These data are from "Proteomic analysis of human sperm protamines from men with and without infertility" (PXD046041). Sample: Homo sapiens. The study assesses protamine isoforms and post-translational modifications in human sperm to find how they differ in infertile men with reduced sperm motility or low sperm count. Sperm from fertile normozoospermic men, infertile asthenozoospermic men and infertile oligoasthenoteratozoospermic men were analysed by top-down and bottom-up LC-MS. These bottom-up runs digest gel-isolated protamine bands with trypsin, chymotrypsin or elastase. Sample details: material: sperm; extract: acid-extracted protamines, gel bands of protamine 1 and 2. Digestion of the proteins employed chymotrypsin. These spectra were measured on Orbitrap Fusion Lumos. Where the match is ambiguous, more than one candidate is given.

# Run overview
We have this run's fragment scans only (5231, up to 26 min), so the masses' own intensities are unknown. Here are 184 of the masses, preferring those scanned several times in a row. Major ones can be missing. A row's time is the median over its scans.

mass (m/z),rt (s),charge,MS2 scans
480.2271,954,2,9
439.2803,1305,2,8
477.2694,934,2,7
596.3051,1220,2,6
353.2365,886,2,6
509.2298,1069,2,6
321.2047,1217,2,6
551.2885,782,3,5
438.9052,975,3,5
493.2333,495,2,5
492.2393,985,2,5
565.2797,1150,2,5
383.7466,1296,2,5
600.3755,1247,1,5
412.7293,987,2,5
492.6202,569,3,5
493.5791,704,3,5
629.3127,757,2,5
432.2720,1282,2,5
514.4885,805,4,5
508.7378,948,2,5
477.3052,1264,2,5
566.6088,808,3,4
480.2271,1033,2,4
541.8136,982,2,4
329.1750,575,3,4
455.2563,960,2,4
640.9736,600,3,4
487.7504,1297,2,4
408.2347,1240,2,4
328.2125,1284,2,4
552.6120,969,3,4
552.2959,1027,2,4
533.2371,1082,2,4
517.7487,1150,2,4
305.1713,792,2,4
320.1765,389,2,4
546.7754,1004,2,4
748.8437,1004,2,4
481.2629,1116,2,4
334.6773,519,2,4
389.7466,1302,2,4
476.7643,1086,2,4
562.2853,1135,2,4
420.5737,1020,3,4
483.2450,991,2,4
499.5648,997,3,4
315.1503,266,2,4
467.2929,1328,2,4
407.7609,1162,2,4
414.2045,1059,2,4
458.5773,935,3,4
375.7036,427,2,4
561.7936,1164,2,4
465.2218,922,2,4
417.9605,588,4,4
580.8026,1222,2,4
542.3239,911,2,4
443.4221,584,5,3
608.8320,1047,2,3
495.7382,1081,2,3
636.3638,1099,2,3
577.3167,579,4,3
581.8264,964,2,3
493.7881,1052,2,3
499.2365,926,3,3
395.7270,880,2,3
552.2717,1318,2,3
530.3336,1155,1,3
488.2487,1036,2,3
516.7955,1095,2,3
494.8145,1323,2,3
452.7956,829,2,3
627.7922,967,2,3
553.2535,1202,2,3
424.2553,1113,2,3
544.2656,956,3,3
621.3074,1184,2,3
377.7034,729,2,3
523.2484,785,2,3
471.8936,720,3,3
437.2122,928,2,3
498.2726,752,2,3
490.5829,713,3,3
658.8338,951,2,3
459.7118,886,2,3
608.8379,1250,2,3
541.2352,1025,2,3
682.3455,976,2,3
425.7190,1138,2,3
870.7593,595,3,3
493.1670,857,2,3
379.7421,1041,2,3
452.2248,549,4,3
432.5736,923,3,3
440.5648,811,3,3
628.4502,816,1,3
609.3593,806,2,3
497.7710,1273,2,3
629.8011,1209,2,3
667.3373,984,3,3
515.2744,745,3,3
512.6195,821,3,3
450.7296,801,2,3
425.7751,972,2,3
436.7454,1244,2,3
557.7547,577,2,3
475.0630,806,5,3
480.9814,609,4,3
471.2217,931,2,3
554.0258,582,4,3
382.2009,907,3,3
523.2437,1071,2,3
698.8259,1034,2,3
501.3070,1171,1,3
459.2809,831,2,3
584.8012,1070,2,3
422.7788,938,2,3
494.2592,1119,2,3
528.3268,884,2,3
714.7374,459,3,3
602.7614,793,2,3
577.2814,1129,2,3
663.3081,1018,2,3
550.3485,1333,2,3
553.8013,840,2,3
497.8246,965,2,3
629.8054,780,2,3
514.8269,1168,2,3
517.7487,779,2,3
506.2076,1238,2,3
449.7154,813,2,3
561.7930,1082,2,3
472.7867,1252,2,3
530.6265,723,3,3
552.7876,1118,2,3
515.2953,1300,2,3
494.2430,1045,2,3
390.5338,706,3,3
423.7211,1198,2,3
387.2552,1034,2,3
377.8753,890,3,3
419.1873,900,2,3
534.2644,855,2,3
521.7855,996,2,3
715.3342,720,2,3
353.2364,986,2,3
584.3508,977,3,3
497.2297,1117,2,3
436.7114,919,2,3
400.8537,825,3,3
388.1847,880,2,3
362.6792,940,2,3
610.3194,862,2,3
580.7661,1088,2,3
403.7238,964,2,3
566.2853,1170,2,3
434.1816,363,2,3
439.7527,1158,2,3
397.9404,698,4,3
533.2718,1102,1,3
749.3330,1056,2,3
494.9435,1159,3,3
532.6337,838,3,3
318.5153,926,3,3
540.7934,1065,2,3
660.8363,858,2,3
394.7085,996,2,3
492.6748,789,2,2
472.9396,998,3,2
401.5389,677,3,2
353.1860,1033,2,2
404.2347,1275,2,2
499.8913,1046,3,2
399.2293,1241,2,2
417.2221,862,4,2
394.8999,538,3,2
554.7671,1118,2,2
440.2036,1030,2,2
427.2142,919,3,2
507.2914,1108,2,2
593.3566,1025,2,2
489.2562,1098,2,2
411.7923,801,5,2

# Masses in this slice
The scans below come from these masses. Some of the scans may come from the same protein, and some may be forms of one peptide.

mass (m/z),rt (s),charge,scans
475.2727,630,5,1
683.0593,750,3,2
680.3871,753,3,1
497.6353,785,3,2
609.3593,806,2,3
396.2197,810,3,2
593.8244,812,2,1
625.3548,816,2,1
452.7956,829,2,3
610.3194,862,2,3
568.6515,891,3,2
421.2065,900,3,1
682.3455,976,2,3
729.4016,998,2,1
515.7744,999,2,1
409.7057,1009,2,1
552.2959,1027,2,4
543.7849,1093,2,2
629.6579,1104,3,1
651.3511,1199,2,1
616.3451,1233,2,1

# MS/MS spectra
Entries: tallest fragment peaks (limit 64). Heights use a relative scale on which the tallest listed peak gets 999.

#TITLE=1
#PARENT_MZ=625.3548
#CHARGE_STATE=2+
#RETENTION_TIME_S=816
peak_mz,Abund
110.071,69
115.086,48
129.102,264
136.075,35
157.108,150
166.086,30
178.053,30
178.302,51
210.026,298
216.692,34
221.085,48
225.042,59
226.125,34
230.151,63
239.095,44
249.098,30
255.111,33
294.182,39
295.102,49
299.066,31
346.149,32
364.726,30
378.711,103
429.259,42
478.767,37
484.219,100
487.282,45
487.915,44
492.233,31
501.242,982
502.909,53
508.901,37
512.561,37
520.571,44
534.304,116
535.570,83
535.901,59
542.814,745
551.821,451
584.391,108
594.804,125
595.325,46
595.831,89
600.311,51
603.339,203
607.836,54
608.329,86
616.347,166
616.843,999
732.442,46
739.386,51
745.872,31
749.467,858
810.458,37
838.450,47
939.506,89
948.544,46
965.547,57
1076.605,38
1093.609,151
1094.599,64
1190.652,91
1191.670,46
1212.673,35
Likeliest peptide: RQTDVRVTKF 99%
Labelled peaks:
- parent-NH3++, 616.843
- b4+, 501.242
- y6+, 749.467
- b9++, 542.814
- parent-H2O++, 616.347
- y9+, 1093.609
- b9-NH3++, 534.304
- b6++, 378.711
- b4-NH3+, 484.219
- b8-NH3+, 939.506
- internal TK, 230.151
- y8+, 965.547
- b5+, 600.311
- b6-NH3+, 739.386
- b7-NH3+, 838.450
- y6-NH3+, 732.442
- y2+, 294.182
- b8++, 478.767
- y1+, 166.086

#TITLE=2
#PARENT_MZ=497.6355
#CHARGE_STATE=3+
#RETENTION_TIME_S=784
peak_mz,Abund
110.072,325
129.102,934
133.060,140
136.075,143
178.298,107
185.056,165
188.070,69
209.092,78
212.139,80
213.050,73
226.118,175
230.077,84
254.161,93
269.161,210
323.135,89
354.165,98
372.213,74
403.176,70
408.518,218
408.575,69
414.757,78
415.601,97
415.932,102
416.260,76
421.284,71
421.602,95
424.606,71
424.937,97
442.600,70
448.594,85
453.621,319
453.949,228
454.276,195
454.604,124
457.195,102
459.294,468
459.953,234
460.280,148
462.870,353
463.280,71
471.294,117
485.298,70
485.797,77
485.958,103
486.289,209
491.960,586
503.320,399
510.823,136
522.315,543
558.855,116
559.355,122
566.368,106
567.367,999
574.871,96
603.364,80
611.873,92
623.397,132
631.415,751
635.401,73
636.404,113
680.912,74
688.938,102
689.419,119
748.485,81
Likeliest peptide: DNKKTRIIPRHL 99%
Labelled peaks:
- y9++, 567.367
- y10++, 631.415
- parent-NH3+++, 491.960
- y4+, 522.315
- y11+++, 459.294
- y8++, 503.320
- imm H, 110.072
- y2+, 269.161
- y9-NH3++ M+1, 559.355
- y9-NH3++, 558.855
- b10++, 611.873
- b2+, 230.077
- y6+, 748.485
- b10-NH3++, 603.364
- b8++ M+1, 485.797
- b6++, 372.213
- b2-NH3+, 213.050
- y5+, 635.401
- b8++, 485.298

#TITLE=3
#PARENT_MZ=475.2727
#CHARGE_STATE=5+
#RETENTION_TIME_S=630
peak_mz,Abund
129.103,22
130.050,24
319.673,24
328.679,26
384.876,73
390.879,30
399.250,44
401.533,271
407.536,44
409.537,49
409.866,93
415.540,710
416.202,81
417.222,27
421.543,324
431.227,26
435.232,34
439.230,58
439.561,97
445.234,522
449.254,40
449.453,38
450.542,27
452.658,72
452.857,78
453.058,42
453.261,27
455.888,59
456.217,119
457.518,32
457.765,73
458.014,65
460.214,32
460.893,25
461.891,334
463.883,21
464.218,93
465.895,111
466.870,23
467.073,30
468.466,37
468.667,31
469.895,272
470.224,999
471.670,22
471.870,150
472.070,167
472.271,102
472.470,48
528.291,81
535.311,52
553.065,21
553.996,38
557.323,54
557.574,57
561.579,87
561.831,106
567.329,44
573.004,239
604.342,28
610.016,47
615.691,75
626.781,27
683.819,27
Likeliest peptide: [Acetyl]-SGRGKQGGKARAKSKSRSSRAGL 15%; SGRGK[Acetyl]QGGKARAKSKSRSSRAGL 15%; another sequence or form 70%
Labelled peaks, assuming the first:
- y17+++, 573.004
- parent-NH3^5 M+1, 472.070
- parent-NH3^5, 471.870
- parent-NH3^5 M+2, 472.271
- b5+, 528.291
- y18+++, 615.691
- parent-NH3^5 M+3, 472.470
- y16+++, 553.996
- b6++, 328.679
- b6-H2O++, 319.673
- b1+, 130.050
- parent-H2O^5, 471.670

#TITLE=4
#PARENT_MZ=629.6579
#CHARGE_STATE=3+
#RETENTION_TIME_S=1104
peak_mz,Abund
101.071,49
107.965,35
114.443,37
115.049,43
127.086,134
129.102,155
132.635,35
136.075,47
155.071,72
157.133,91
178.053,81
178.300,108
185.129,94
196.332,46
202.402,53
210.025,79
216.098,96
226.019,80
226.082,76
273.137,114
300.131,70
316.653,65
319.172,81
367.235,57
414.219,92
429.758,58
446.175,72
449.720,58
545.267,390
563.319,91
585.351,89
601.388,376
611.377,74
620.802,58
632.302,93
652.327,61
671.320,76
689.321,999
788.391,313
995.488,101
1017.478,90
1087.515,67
Likeliest peptide: LASQSLSIGNQVGSPESGR 90%
Labelled peaks:
- y7+, 689.321
- y5+, 545.267
- y8+, 788.391
- y5++, 273.137
- y4-NH3++, 216.098
- b2+, 185.129
- y6+, 632.302
- a2+, 157.133
- y3+, 319.172
- internal GNQ, 300.131
- y11+, 1087.515
- y6++, 316.653
- y9-H2O++, 449.720
- imm Q, 101.071

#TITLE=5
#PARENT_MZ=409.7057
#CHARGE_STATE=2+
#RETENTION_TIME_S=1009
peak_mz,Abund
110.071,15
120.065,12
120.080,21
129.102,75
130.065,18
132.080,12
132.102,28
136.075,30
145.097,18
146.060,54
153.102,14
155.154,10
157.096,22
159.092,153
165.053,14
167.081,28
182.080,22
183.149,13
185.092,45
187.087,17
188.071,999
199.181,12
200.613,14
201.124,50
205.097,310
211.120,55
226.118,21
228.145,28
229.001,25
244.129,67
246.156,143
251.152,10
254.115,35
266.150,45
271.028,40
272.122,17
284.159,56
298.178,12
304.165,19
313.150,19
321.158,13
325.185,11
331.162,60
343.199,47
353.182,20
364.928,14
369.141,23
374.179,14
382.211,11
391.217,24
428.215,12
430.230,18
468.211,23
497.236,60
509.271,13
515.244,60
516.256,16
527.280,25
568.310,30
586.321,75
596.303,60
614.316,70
Likeliest peptide: KDSPSVW 99%
Labelled peaks:
- y1+, 205.097
- imm W, 159.092
- a6+, 586.321
- b6+, 614.316
- b2+, 244.129
- b3+, 331.162
- b5-H2O+, 497.236
- b5+, 515.244
- b6-H2O+, 596.303
- internal PSV, 284.159
- internal PSV-H2O, 266.150
- internal SPS-H2O, 254.115
- b2-H2O+, 226.118
- b3-H2O+, 313.150
- y2+, 304.165
- y1-H2O+, 187.087
- internal SPS, 272.122
- b4+, 428.215

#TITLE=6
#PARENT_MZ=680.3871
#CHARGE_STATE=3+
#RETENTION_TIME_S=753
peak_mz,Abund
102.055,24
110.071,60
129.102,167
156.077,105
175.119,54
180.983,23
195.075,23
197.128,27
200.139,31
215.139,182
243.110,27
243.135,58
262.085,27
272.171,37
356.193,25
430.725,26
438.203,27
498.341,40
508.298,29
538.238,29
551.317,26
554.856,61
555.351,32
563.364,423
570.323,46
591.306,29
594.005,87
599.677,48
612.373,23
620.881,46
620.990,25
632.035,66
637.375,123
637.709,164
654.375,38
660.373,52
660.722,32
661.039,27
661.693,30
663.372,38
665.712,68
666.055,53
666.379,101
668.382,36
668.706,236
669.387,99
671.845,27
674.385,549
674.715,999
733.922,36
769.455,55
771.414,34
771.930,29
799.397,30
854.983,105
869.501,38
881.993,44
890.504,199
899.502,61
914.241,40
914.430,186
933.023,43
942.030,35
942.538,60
Likeliest peptide: ELAGNASRDNKKTRIIPR 90%
Labelled peaks:
- parent-NH3+++, 674.715
- parent-H2O+++, 674.385
- y9++, 563.364
- y16-NH3++, 890.504
- b9+, 914.430
- a2+, 215.139
- y17+++ M+1, 637.709
- y17+++, 637.375
- y15-NH3++, 854.983
- y9-NH3++, 554.856
- b2+, 243.135
- y13-NH3++, 769.455
- y1+, 175.119
- y16+++, 599.677
- y10++, 620.881
- b17++, 933.023
- y4+, 498.341
- y2+, 272.171
- y12-NH3++, 733.922
- b14++, 771.414
- b8+, 799.397
- internal AGN, 243.110
- internal LAGN, 356.193
- a1+, 102.055
- y10-NH3++, 612.373

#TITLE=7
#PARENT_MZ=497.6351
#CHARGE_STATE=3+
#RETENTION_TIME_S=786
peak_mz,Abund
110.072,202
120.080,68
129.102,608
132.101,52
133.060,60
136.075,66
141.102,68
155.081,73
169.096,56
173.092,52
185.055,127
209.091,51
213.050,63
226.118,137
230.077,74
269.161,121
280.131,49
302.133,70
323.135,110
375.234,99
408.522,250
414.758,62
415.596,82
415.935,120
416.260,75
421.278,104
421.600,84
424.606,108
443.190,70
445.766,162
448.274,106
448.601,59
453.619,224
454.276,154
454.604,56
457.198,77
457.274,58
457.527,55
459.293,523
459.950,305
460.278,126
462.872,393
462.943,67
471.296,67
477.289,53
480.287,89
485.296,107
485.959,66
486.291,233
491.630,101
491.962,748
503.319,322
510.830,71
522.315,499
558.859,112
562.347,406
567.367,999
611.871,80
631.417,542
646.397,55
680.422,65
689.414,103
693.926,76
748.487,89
The same precursor as scan 2 and at about the same time. Recurring here: scan 2's b10++, y2+, y4+, y6+, y8++, y9++, y10++ and y11+++.
Likeliest peptide: DNKKTRIIPRHL 99%
Labelled peaks:
- y9++, 567.367
- parent-NH3+++, 491.962
- y10++, 631.417
- y11+++, 459.293
- y4+, 522.315
- y8++, 503.319
- imm H, 110.072
- y2+, 269.161
- y9-NH3++, 558.859
- b8++, 485.296
- y10+++, 421.278
- parent-H2O+++, 491.630
- y6+, 748.487
- b10++, 611.871
- b2+, 230.077
- b2-NH3+, 213.050
- y1+, 132.101

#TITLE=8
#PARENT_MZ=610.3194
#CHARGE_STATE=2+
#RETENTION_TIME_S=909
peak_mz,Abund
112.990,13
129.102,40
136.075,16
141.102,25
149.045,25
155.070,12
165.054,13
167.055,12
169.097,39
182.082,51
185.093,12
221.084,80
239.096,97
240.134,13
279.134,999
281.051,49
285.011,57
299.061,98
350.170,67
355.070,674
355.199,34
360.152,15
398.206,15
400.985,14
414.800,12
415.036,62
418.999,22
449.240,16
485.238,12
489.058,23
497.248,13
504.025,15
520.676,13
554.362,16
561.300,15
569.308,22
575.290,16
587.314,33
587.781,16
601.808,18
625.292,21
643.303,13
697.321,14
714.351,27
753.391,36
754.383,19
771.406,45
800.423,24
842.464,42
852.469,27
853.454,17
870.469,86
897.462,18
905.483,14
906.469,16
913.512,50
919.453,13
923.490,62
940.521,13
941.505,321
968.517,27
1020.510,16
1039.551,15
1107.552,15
Likeliest peptide: KVASNSPSVAPY 90%
Labelled peaks:
- y2+, 279.134
- b10+, 941.505
- b9+, 870.469
- y3+, 350.170
- b10-H2O+, 923.490
- y1+, 182.082
- a10+, 913.512
- b8+, 771.406
- internal AP, 169.097
- b8-H2O+, 753.391
- internal PSVA, 355.199
- b6+, 587.314
- internal AP-CO, 141.102
- b6-H2O+, 569.308
- parent-NH3++, 601.808
- y4+, 449.240
- imm Y, 136.075
- internal ASNS, 360.152
- internal SP, 185.093

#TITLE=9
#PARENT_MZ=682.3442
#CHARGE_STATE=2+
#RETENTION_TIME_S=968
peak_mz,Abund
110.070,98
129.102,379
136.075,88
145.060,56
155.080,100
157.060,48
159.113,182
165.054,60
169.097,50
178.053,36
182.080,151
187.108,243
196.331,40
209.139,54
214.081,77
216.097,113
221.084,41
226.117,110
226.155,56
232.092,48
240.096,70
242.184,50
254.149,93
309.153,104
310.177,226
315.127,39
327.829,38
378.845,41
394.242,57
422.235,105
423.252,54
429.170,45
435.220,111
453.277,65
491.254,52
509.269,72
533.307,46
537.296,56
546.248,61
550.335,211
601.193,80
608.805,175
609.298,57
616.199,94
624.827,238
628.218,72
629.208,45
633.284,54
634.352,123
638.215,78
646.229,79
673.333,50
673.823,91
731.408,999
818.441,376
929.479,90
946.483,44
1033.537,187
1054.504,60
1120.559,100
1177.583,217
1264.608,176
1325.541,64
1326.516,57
Likeliest peptide: VSGSSQSPPNLKY 99%
Labelled peaks:
- y6+, 731.408
- y7+, 818.441
- b2+, 187.108
- y2+, 310.177
- y11+, 1177.583
- internal PPNLK, 550.335
- y9+, 1033.537
- a2+, 159.113
- y12+, 1264.608
- y1+, 182.080
- y5+, 634.352
- internal SQ, 216.097
- b3-H2O+, 226.117
- internal PPNL, 422.235
- internal PPN, 309.153
- y10+, 1120.559
- parent-NH3++, 673.823
- y8-NH3+, 929.479
- imm Y, 136.075
- internal SGS-H2O, 214.081
- internal PNLK, 453.277
- b6+, 546.248
- b11+, 1054.504
- y4+, 537.296
- internal SG, 145.060
- b7+, 633.284
- y3+, 423.252
- internal LK, 242.184
- parent-H2O++, 673.333
- b2-H2O+, 169.097
- internal SGS, 232.092
- y8+, 946.483

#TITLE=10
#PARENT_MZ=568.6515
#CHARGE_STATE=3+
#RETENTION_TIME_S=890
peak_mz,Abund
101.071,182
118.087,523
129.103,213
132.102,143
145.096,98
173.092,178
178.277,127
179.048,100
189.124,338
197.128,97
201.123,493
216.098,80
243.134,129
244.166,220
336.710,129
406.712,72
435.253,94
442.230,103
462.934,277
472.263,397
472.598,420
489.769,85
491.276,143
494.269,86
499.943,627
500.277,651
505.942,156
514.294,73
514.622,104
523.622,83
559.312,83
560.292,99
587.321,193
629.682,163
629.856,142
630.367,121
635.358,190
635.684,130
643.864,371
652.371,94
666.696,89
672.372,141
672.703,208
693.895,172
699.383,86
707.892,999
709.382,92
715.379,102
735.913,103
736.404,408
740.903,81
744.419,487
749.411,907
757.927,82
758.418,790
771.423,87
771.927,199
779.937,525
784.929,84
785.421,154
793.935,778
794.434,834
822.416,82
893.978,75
Likeliest peptide: NKRSTITSREIQTAV 90%
Labelled peaks:
- b12++, 707.892
- b13-H2O++, 749.411
- b14++ M+1, 794.434
- b13++, 758.418
- b14++, 793.935
- y1+, 118.087
- b11++, 643.864
- y2+, 189.124
- b5+, 587.321
- imm Q, 101.071
- b14-NH3++, 785.421
- b12-NH3++, 699.383
- b14-H2O++, 784.929
- y10++, 559.312

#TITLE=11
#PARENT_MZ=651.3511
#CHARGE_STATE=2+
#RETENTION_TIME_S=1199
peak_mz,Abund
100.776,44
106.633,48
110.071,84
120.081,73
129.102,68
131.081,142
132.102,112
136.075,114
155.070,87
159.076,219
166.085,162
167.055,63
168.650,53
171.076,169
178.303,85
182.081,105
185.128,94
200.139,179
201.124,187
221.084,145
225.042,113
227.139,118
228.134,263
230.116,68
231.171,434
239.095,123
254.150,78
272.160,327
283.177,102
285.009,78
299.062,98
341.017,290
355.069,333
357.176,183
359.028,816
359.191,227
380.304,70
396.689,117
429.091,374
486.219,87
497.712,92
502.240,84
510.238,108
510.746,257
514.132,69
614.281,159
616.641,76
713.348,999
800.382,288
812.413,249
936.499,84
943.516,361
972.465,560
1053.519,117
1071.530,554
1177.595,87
Likeliest peptide: SALSPGKSEDVVL 99%
Labelled peaks:
- b10+, 972.465
- b11+, 1071.530
- y2+, 231.171
- y9+, 943.516
- b3+, 272.160
- b4+, 359.191
- b2+, 159.076
- internal PGKSED, 614.281
- a2+, 131.081
- b11-H2O+, 1053.519
- y1+, 132.102
- internal PGK, 283.177
- b3-H2O+, 254.150

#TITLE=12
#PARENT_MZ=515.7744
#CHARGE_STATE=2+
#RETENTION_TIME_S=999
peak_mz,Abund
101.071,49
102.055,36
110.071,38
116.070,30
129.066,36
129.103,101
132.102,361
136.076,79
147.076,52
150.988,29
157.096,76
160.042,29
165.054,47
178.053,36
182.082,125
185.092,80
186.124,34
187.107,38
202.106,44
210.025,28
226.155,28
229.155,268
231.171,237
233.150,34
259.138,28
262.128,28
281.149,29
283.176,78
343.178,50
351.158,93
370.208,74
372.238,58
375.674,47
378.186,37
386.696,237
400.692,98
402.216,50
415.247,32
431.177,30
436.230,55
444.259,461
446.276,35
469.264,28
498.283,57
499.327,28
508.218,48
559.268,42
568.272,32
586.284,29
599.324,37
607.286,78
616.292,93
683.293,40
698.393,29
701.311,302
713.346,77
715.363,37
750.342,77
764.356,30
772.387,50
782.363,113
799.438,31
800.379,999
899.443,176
Against scan 11, this peptide measures about 271.15 Da lighter. Recurring here: scan 11's y1+ and y2+. Moved by the same mass: that scan's b10+ to 701.311 (b7+ here), b11+ to 800.379 (b8+ here).
Likeliest peptide: SPGKSEDVVL 99%
Labelled peaks:
- b8+, 800.379
- y1+, 132.102
- b7+, 701.311
- y2+, 231.171
- b9+, 899.443
- b8-H2O+, 782.363
- b8++, 400.692
- b7++, 351.158
- b2+, 185.092
- internal PGK, 283.176
- a2+, 157.096
- b4+, 370.208
- a8+, 772.387
- imm E, 102.055
- internal GK, 186.124
- b6-H2O+, 568.272
- internal SEDV, 431.177
- b6+, 586.284

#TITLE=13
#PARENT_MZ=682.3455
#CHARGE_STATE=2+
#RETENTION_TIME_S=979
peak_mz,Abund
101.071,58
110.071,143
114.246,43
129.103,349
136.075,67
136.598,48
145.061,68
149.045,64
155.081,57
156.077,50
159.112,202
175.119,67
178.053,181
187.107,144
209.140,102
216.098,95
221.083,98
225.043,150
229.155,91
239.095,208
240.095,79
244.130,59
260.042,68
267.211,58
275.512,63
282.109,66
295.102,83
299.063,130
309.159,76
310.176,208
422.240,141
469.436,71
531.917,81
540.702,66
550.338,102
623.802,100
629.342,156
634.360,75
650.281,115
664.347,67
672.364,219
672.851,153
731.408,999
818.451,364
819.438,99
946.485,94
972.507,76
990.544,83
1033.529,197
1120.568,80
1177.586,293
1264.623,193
The same precursor as scan 9 and at about the same time. The peaks in common include scan 9's y5+, y6+, y7+, y8+, y9+, y10+, y11+ and y12+.
Likeliest peptide: VSGSSQSPPNLKY 99%
Labelled peaks:
- y6+, 731.408
- y7+, 818.451
- y11+, 1177.586
- y2+, 310.176
- a2+, 159.112
- y9+, 1033.529
- y12+, 1264.623
- b2+, 187.107
- internal PPNL, 422.240
- internal PPNLK, 550.338
- y12-H2O++, 623.802
- internal SQ, 216.098
- y8+, 946.485
- y10+, 1120.568
- y5+, 634.360
- internal SG, 145.061
- imm Y, 136.075
- b3+, 244.130
- imm Q, 101.071

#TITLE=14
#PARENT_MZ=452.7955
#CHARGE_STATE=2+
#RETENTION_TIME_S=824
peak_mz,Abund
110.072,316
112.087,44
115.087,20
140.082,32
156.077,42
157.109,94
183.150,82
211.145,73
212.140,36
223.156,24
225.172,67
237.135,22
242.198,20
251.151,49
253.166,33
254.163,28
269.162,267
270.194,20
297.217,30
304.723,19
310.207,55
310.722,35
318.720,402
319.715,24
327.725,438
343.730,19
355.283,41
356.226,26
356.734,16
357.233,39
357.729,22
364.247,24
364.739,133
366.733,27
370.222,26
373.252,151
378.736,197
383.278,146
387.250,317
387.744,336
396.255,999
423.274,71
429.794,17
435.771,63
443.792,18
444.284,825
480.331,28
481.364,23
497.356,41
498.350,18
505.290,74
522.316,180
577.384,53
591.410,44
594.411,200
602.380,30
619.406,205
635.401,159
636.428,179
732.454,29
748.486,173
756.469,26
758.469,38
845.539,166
Against scan 7, this peptide measures about 586.31 Da lighter. Shared peaks include that scan's y2+, y4+ and y6+. Moved by the same mass, divided by the ion's charge: scan 7's b10++ to 318.720 (b5++ here).
Likeliest peptide: RIIPRHL 99%
Labelled peaks:
- parent-NH3++, 444.284
- b5++, 318.720
- b6++, 387.250
- imm H, 110.072
- y2+, 269.162
- b5-NH3+, 619.406
- b6-NH3++, 378.736
- y4+, 522.316
- b5+, 636.428
- y6+, 748.486
- y5+, 635.401
- b3+, 383.278
- internal IP-CO, 183.150
- y4-NH3+, 505.290
- internal IP, 211.145
- b5-NH3++, 310.207
- y2-H2O+, 251.151
- imm R-NH3, 112.087
- a3+, 355.283
- b2-NH3+, 253.166
- internal PR, 254.163
- b4+, 480.331
- b6-NH3+, 756.469
- a2+, 242.198
- b2+, 270.194
- parent-H2O++, 443.792

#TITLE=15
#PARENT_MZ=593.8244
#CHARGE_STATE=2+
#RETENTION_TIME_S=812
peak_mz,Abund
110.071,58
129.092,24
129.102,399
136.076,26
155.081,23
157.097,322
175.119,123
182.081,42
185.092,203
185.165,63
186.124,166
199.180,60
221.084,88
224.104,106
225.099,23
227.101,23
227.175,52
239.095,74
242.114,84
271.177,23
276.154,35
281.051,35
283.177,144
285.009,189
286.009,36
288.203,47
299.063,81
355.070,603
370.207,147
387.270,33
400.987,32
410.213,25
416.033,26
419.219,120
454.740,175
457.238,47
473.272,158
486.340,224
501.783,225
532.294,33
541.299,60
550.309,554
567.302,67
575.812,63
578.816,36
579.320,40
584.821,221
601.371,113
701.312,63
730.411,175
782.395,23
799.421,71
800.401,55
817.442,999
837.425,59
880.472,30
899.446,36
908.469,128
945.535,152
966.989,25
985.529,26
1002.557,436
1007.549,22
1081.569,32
Against scan 12, this peptide measures about 156.10 Da heavier. Shared peaks include scan 12's b2+, b4+, b7+ and b9+. Shifted by that mass: scan 12's y1+ to 288.203 (y2+ here), y2+ to 387.270 (y3+ here).
Likeliest peptide: SPGKSEDVVLR 99%
Labelled peaks:
- y7+, 817.442
- y10++, 550.309
- y9+, 1002.557
- a2+, 157.097
- y9++, 501.783
- y4+, 486.340
- parent-H2O++, 584.821
- b2+, 185.092
- y6+, 730.411
- internal GK, 186.124
- y8++, 473.272
- y8+, 945.535
- b4+, 370.207
- internal PGK, 283.177
- y1+, 175.119
- y5+, 601.371
- b3-H2O+, 224.104
- b3+, 242.114
- b7+, 701.312
- y10-H2O++, 541.299
- y2+, 288.203
- b5+, 457.238
- b9+, 899.446
- y3+, 387.270
- y9-NH3+, 985.529
- y2-NH3+, 271.177
- internal PG, 155.081

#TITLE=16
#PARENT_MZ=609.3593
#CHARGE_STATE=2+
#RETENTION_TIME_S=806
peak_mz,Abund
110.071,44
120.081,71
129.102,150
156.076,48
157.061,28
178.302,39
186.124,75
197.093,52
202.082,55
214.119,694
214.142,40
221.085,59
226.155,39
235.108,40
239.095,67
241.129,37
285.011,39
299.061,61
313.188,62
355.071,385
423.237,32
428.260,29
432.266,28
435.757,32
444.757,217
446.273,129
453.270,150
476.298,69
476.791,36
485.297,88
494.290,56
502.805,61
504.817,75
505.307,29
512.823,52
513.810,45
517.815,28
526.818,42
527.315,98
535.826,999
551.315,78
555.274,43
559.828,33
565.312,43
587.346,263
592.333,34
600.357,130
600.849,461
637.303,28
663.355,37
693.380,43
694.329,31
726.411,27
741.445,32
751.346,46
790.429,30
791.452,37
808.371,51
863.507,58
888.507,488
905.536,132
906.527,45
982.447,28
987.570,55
Likeliest peptide: VNVPKTRRTF 99%
Labelled peaks:
- b2+, 214.119
- y7-NH3+, 888.507
- parent-NH3++, 600.849
- y7-NH3++, 444.757
- y7++, 453.270
- y7+, 905.536
- parent-H2O++, 600.357
- y9-NH3++, 551.315
- a2+, 186.124
- imm F, 120.081
- b8++, 476.298
- b3+, 313.188
- y8++, 502.805
- y8-NH3++, 494.290
- y8-NH3+, 987.570
- b2-NH3+, 197.093
- b9++, 526.818
- internal PK, 226.155
- y5-NH3+, 663.355
- y6-NH3+, 791.452
- y9++, 559.828
- y3+, 423.237
- b9-H2O++, 517.815

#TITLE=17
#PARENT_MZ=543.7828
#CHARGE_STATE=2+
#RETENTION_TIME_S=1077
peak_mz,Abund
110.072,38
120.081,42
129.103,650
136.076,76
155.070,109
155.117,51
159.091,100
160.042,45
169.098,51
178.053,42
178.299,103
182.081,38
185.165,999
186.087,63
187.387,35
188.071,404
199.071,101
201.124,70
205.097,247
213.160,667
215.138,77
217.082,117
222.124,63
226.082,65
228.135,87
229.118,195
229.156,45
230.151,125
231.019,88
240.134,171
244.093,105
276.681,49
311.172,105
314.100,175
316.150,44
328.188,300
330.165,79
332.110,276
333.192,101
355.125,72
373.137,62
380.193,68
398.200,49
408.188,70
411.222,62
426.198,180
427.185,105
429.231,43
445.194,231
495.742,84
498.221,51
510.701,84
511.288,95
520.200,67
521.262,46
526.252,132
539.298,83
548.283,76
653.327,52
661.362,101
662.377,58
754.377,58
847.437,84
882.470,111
Likeliest peptide: [Gln->pyro-Glu]-QKADINTKW 99%
Labelled peaks:
- y1+, 205.097
- b4+, 426.198
- b2+, 240.134
- b8+, 882.470
- b3+, 311.172
- y2+, 333.192
- y5+, 661.362
- imm W, 159.091
- y7+, 847.437
- y4+, 548.283
- b4-H2O+, 408.188
- b2-H2O+, 222.124
- b7+, 754.377
- b6+, 653.327

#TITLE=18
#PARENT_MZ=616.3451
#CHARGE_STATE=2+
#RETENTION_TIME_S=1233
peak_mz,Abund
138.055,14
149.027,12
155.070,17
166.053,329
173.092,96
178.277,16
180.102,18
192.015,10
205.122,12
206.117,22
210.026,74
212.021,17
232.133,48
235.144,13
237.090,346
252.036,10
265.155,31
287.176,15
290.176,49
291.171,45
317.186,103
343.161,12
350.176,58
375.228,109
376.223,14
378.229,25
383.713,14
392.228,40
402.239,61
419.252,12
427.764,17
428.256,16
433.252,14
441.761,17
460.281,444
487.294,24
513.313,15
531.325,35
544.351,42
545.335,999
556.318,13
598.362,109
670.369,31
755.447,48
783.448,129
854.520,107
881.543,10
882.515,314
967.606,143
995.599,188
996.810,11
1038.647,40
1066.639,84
Likeliest peptide: ANRLTNLVIAM[Oxidation] 99%
Labelled peaks:
- y2+, 237.090
- y1+, 166.053
- b8+, 882.515
- b9+, 995.599
- a9+, 967.606
- b7+, 783.448
- a8+, 854.520
- y2-CH4SO+, 173.092
- b10+, 1066.639
- y3+, 350.176
- b7++, 392.228
- a10+, 1038.647
- b6+, 670.369
- b8++, 441.761
- b8-NH3++, 433.252
- b7-NH3++, 383.713
- b5+, 556.318

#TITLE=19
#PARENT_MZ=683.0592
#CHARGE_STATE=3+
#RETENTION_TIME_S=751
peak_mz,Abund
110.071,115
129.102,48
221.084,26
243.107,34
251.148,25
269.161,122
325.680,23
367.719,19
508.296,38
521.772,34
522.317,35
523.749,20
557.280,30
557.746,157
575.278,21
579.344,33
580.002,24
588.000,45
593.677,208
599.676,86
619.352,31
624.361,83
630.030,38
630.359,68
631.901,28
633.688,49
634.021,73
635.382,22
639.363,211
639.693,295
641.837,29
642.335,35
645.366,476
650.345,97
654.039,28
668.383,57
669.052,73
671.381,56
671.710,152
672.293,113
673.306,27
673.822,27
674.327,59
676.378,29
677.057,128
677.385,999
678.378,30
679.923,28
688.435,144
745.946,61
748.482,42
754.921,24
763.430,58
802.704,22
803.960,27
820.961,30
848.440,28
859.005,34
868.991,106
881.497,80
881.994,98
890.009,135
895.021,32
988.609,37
Relative to scan 2, this peptide measures about 556.27 Da heavier. Shared peaks include that scan's y2+, y4+ and y6+. Moved by the same mass, divided by the ion's charge: that scan's b6++ to 650.345 (b12++ here), b8++ to 763.430 (b14++ here), b10++ to 890.009 (b16++ here).
Likeliest peptide: AGNASRDNKKTRIIPRHL 90%
Labelled peaks:
- parent-NH3+++, 677.385
- y11++, 688.435
- b16++, 890.009
- parent-H2O+++, 677.057
- y2+, 269.161
- imm H, 110.071
- b16-NH3++ M+1, 881.994
- b12++, 650.345
- b16-NH3++, 881.497
- y12++, 745.946
- b14++, 763.430
- y6+, 748.482
- y8-NH3+, 988.609
- b12-NH3++ M+1, 642.335
- y4+, 522.317
- b10++, 521.772
- y14-NH3++, 859.005
- b3+, 243.107
- b6+, 557.280
- b12-NH3++, 641.837
- y11-NH3++, 679.923
- y2-H2O+, 251.148
- b14-NH3++, 754.921

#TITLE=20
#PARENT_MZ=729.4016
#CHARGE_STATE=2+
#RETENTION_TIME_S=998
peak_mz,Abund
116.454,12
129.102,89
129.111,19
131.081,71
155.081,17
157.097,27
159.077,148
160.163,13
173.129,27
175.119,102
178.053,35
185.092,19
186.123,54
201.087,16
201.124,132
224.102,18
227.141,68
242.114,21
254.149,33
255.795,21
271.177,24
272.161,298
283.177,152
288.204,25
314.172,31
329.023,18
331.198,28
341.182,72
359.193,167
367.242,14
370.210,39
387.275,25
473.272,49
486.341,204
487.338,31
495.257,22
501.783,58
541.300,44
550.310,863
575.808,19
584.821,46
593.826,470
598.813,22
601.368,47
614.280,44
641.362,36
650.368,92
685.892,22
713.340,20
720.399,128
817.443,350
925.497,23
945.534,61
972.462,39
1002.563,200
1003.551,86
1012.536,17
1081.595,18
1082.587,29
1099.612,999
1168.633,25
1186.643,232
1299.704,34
Relative to scan 11, this peptide measures about 156.10 Da heavier. Recurring here: that scan's b2+, b3+, b4+ and b10+. Moved by the same mass: that scan's y1+ to 288.204 (y2+ here), y2+ to 387.275 (y3+ here), y9+ to 1099.612 (y10+ here).
Likeliest peptide: SALSPGKSEDVVLR 99%
Labelled peaks:
- y10+, 1099.612
- y10++, 550.310
- y11++, 593.826
- y7+, 817.443
- b3+, 272.161
- y11+, 1186.643
- y4+, 486.341
- y9+, 1002.563
- b4+, 359.193
- internal PGK, 283.177
- b2+, 159.077
- internal LS, 201.124
- parent-H2O++, 720.399
- y1+, 175.119
- y12++, 650.368
- b4-H2O+, 341.182
- a2+, 131.081
- y8+, 945.534
- y9++, 501.783
- internal GK, 186.123
- y8++, 473.272
- y5+, 601.368
- y11-H2O++, 584.821
- internal PGKSED, 614.280
- y10-H2O++, 541.300
- internal SPGK, 370.210
- b10+, 972.462
- b7+, 641.362
- b3-H2O+, 254.149
- internal DVV, 314.172
- y10-NH3+, 1082.587
- a4+, 331.198
- internal SP-CO, 157.097
- internal LS-CO, 173.129
- y3+, 387.275
- y11-H2O+, 1168.633
- y2+, 288.204
- y2-NH3+, 271.177
- y13++, 685.892
- b6-H2O+, 495.257
- internal SPG, 242.114
- internal SP, 185.092
- y10-H2O+, 1081.595
- internal SPG-H2O, 224.102
- internal PG, 155.081

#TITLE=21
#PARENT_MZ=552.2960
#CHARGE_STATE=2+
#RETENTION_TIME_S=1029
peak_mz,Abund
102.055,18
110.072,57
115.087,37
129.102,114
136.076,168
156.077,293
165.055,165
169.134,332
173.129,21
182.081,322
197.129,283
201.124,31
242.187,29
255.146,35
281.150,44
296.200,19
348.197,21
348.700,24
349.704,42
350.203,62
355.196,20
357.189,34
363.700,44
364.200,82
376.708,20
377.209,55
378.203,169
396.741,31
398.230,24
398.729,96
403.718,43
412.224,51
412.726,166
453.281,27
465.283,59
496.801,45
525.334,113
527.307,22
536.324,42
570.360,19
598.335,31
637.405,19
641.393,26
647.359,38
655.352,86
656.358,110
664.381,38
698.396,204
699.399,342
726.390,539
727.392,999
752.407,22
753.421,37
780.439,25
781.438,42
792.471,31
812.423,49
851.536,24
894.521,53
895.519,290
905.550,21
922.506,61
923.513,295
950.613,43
Likeliest peptide: AERIGAGAPVY 99%
Labelled peaks:
- b8+, 726.390
- y1+, 182.081
- a8+, 698.396
- y3+, 378.203
- imm Y, 136.076
- b7+, 655.352
- b10+, 922.506
- a10+, 894.521
- b9++, 412.224
- b8++, 363.700
- y2+, 281.150
- b5-H2O++, 255.146
- b3+, 357.189
- b6+, 598.335
- imm E, 102.055

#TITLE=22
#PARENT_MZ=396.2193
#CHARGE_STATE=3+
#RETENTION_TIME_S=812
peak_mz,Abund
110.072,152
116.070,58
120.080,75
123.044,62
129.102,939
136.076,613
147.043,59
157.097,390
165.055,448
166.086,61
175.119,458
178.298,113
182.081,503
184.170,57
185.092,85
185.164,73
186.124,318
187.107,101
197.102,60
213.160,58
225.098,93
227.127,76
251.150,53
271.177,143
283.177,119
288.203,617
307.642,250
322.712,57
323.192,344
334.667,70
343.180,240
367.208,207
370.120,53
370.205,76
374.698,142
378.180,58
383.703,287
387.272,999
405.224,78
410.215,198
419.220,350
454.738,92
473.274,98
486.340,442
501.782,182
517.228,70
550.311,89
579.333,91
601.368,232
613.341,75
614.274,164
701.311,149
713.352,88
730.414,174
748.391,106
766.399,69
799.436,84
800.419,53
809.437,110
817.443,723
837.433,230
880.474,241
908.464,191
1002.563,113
Same neutral mass as scan 15, at another charge and at about the same time. The peaks in common include scan 15's y4+, y5+, y6+, y7+, y8++, y9+, y9++ and y10++.
Likeliest peptide: SPGKSEDVVLR 99%
Labelled peaks:
- y3+, 387.272
- y7+, 817.443
- y2+, 288.203
- y1+, 175.119
- y4+, 486.340
- a2+, 157.097
- y5+, 601.368
- y10+++, 367.208
- y9++, 501.782
- y6+, 730.414
- internal PGKSED, 614.274
- b7+, 701.311
- y2-NH3+, 271.177
- internal PGK, 283.177
- y9+, 1002.563
- y8++, 473.274
- y10++, 550.311
- b2+, 185.092
- y7-H2O+, 799.436
- b4+, 370.205
- y7-NH3+, 800.419

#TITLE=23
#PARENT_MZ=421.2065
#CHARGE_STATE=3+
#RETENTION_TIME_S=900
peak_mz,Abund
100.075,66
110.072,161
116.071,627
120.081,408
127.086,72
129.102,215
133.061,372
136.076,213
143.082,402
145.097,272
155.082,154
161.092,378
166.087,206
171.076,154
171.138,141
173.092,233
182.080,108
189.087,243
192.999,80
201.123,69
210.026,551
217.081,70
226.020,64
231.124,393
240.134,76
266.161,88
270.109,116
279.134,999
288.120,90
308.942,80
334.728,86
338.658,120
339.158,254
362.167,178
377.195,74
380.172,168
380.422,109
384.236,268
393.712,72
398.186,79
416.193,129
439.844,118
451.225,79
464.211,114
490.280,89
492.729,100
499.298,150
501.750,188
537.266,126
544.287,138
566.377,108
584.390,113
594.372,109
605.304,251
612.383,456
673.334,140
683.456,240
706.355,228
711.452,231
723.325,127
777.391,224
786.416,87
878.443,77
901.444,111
Likeliest peptide: STATDLEKHPY 99%
Labelled peaks:
- y2+, 279.134
- a2+, 161.092
- b2+, 189.087
- imm Y, 136.076
- y8++, 501.750
- imm H, 110.072
- b2-H2O+, 171.076
- y5+, 673.334
- y4+, 544.287
- y3+, 416.193
- y9++, 537.266
- internal ATD-H2O, 270.109
- y7+, 901.444
- y1+, 182.080
- internal ATD, 288.120
- y6+, 786.416
- y7++, 451.225
- y3-H2O+, 398.186
- y6++, 393.712

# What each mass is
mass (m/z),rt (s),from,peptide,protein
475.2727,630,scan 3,[Acetyl]-SGRGKQGGKARAKSKSRSSRAGL (only a guess),"H2AC1, if the peptide is right"
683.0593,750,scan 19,AGNASRDNKKTRIIPRHL,H2AC1
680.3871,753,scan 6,ELAGNASRDNKKTRIIPR,H2AC1
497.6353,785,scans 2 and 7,DNKKTRIIPRHL,H2AC1 (or a close relative)
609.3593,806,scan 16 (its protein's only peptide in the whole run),VNVPKTRRTF,RPL36A (or a close relative) (rests on one peptide)
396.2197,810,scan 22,SPGKSEDVVLR,ACRBP
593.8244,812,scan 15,SPGKSEDVVLR,ACRBP
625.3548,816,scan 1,RQTDVRVTKF,CIMAP1A
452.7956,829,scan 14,RIIPRHL,H2AC1 (or a close relative)
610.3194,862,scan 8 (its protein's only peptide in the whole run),KVASNSPSVAPY,TEKT3 (rests on one peptide)
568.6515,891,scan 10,NKRSTITSREIQTAV,H2BC13 (or a close relative)
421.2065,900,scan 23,STATDLEKHPY,HMGB4
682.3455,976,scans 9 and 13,VSGSSQSPPNLKY,AKAP3
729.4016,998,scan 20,SALSPGKSEDVVLR,ACRBP
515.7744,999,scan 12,SPGKSEDVVL,ACRBP
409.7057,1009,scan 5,KDSPSVW,PFN1
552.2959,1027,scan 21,AERIGAGAPVY,H2AC1
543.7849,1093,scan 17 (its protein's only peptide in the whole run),[Gln->pyro-Glu]-QKADINTKW,RPL14 (rests on one peptide)
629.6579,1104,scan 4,LASQSLSIGNQVGSPESGR,ACRBP
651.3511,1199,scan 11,SALSPGKSEDVVL,ACRBP
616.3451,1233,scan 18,ANRLTNLVIAM[Oxidation],AKAP3

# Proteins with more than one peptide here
- Scans 2, 6, 7, 14, 19 and 21: 5 peptides of Histone H2A type 1-A (H2AC1, Q96QV6). These scans cover residues 41-51 and 65-84 of its 131 residues. 2 of the peptides could also come from a close relative. Scan 3 may belong here too.
- Scans 4, 11, 12, 15, 20 and 22: 5 peptides of Acrosin-binding protein (ACRBP, Q8NEB7). These scans cover residues 409-427 and 516-529 of its 543 residues.
- Scans 9, 13 and 18: 2 peptides of A-kinase anchor protein 3 (AKAP3, O75969). These scans cover residues 128-138 and 202-214 of its 853 residues.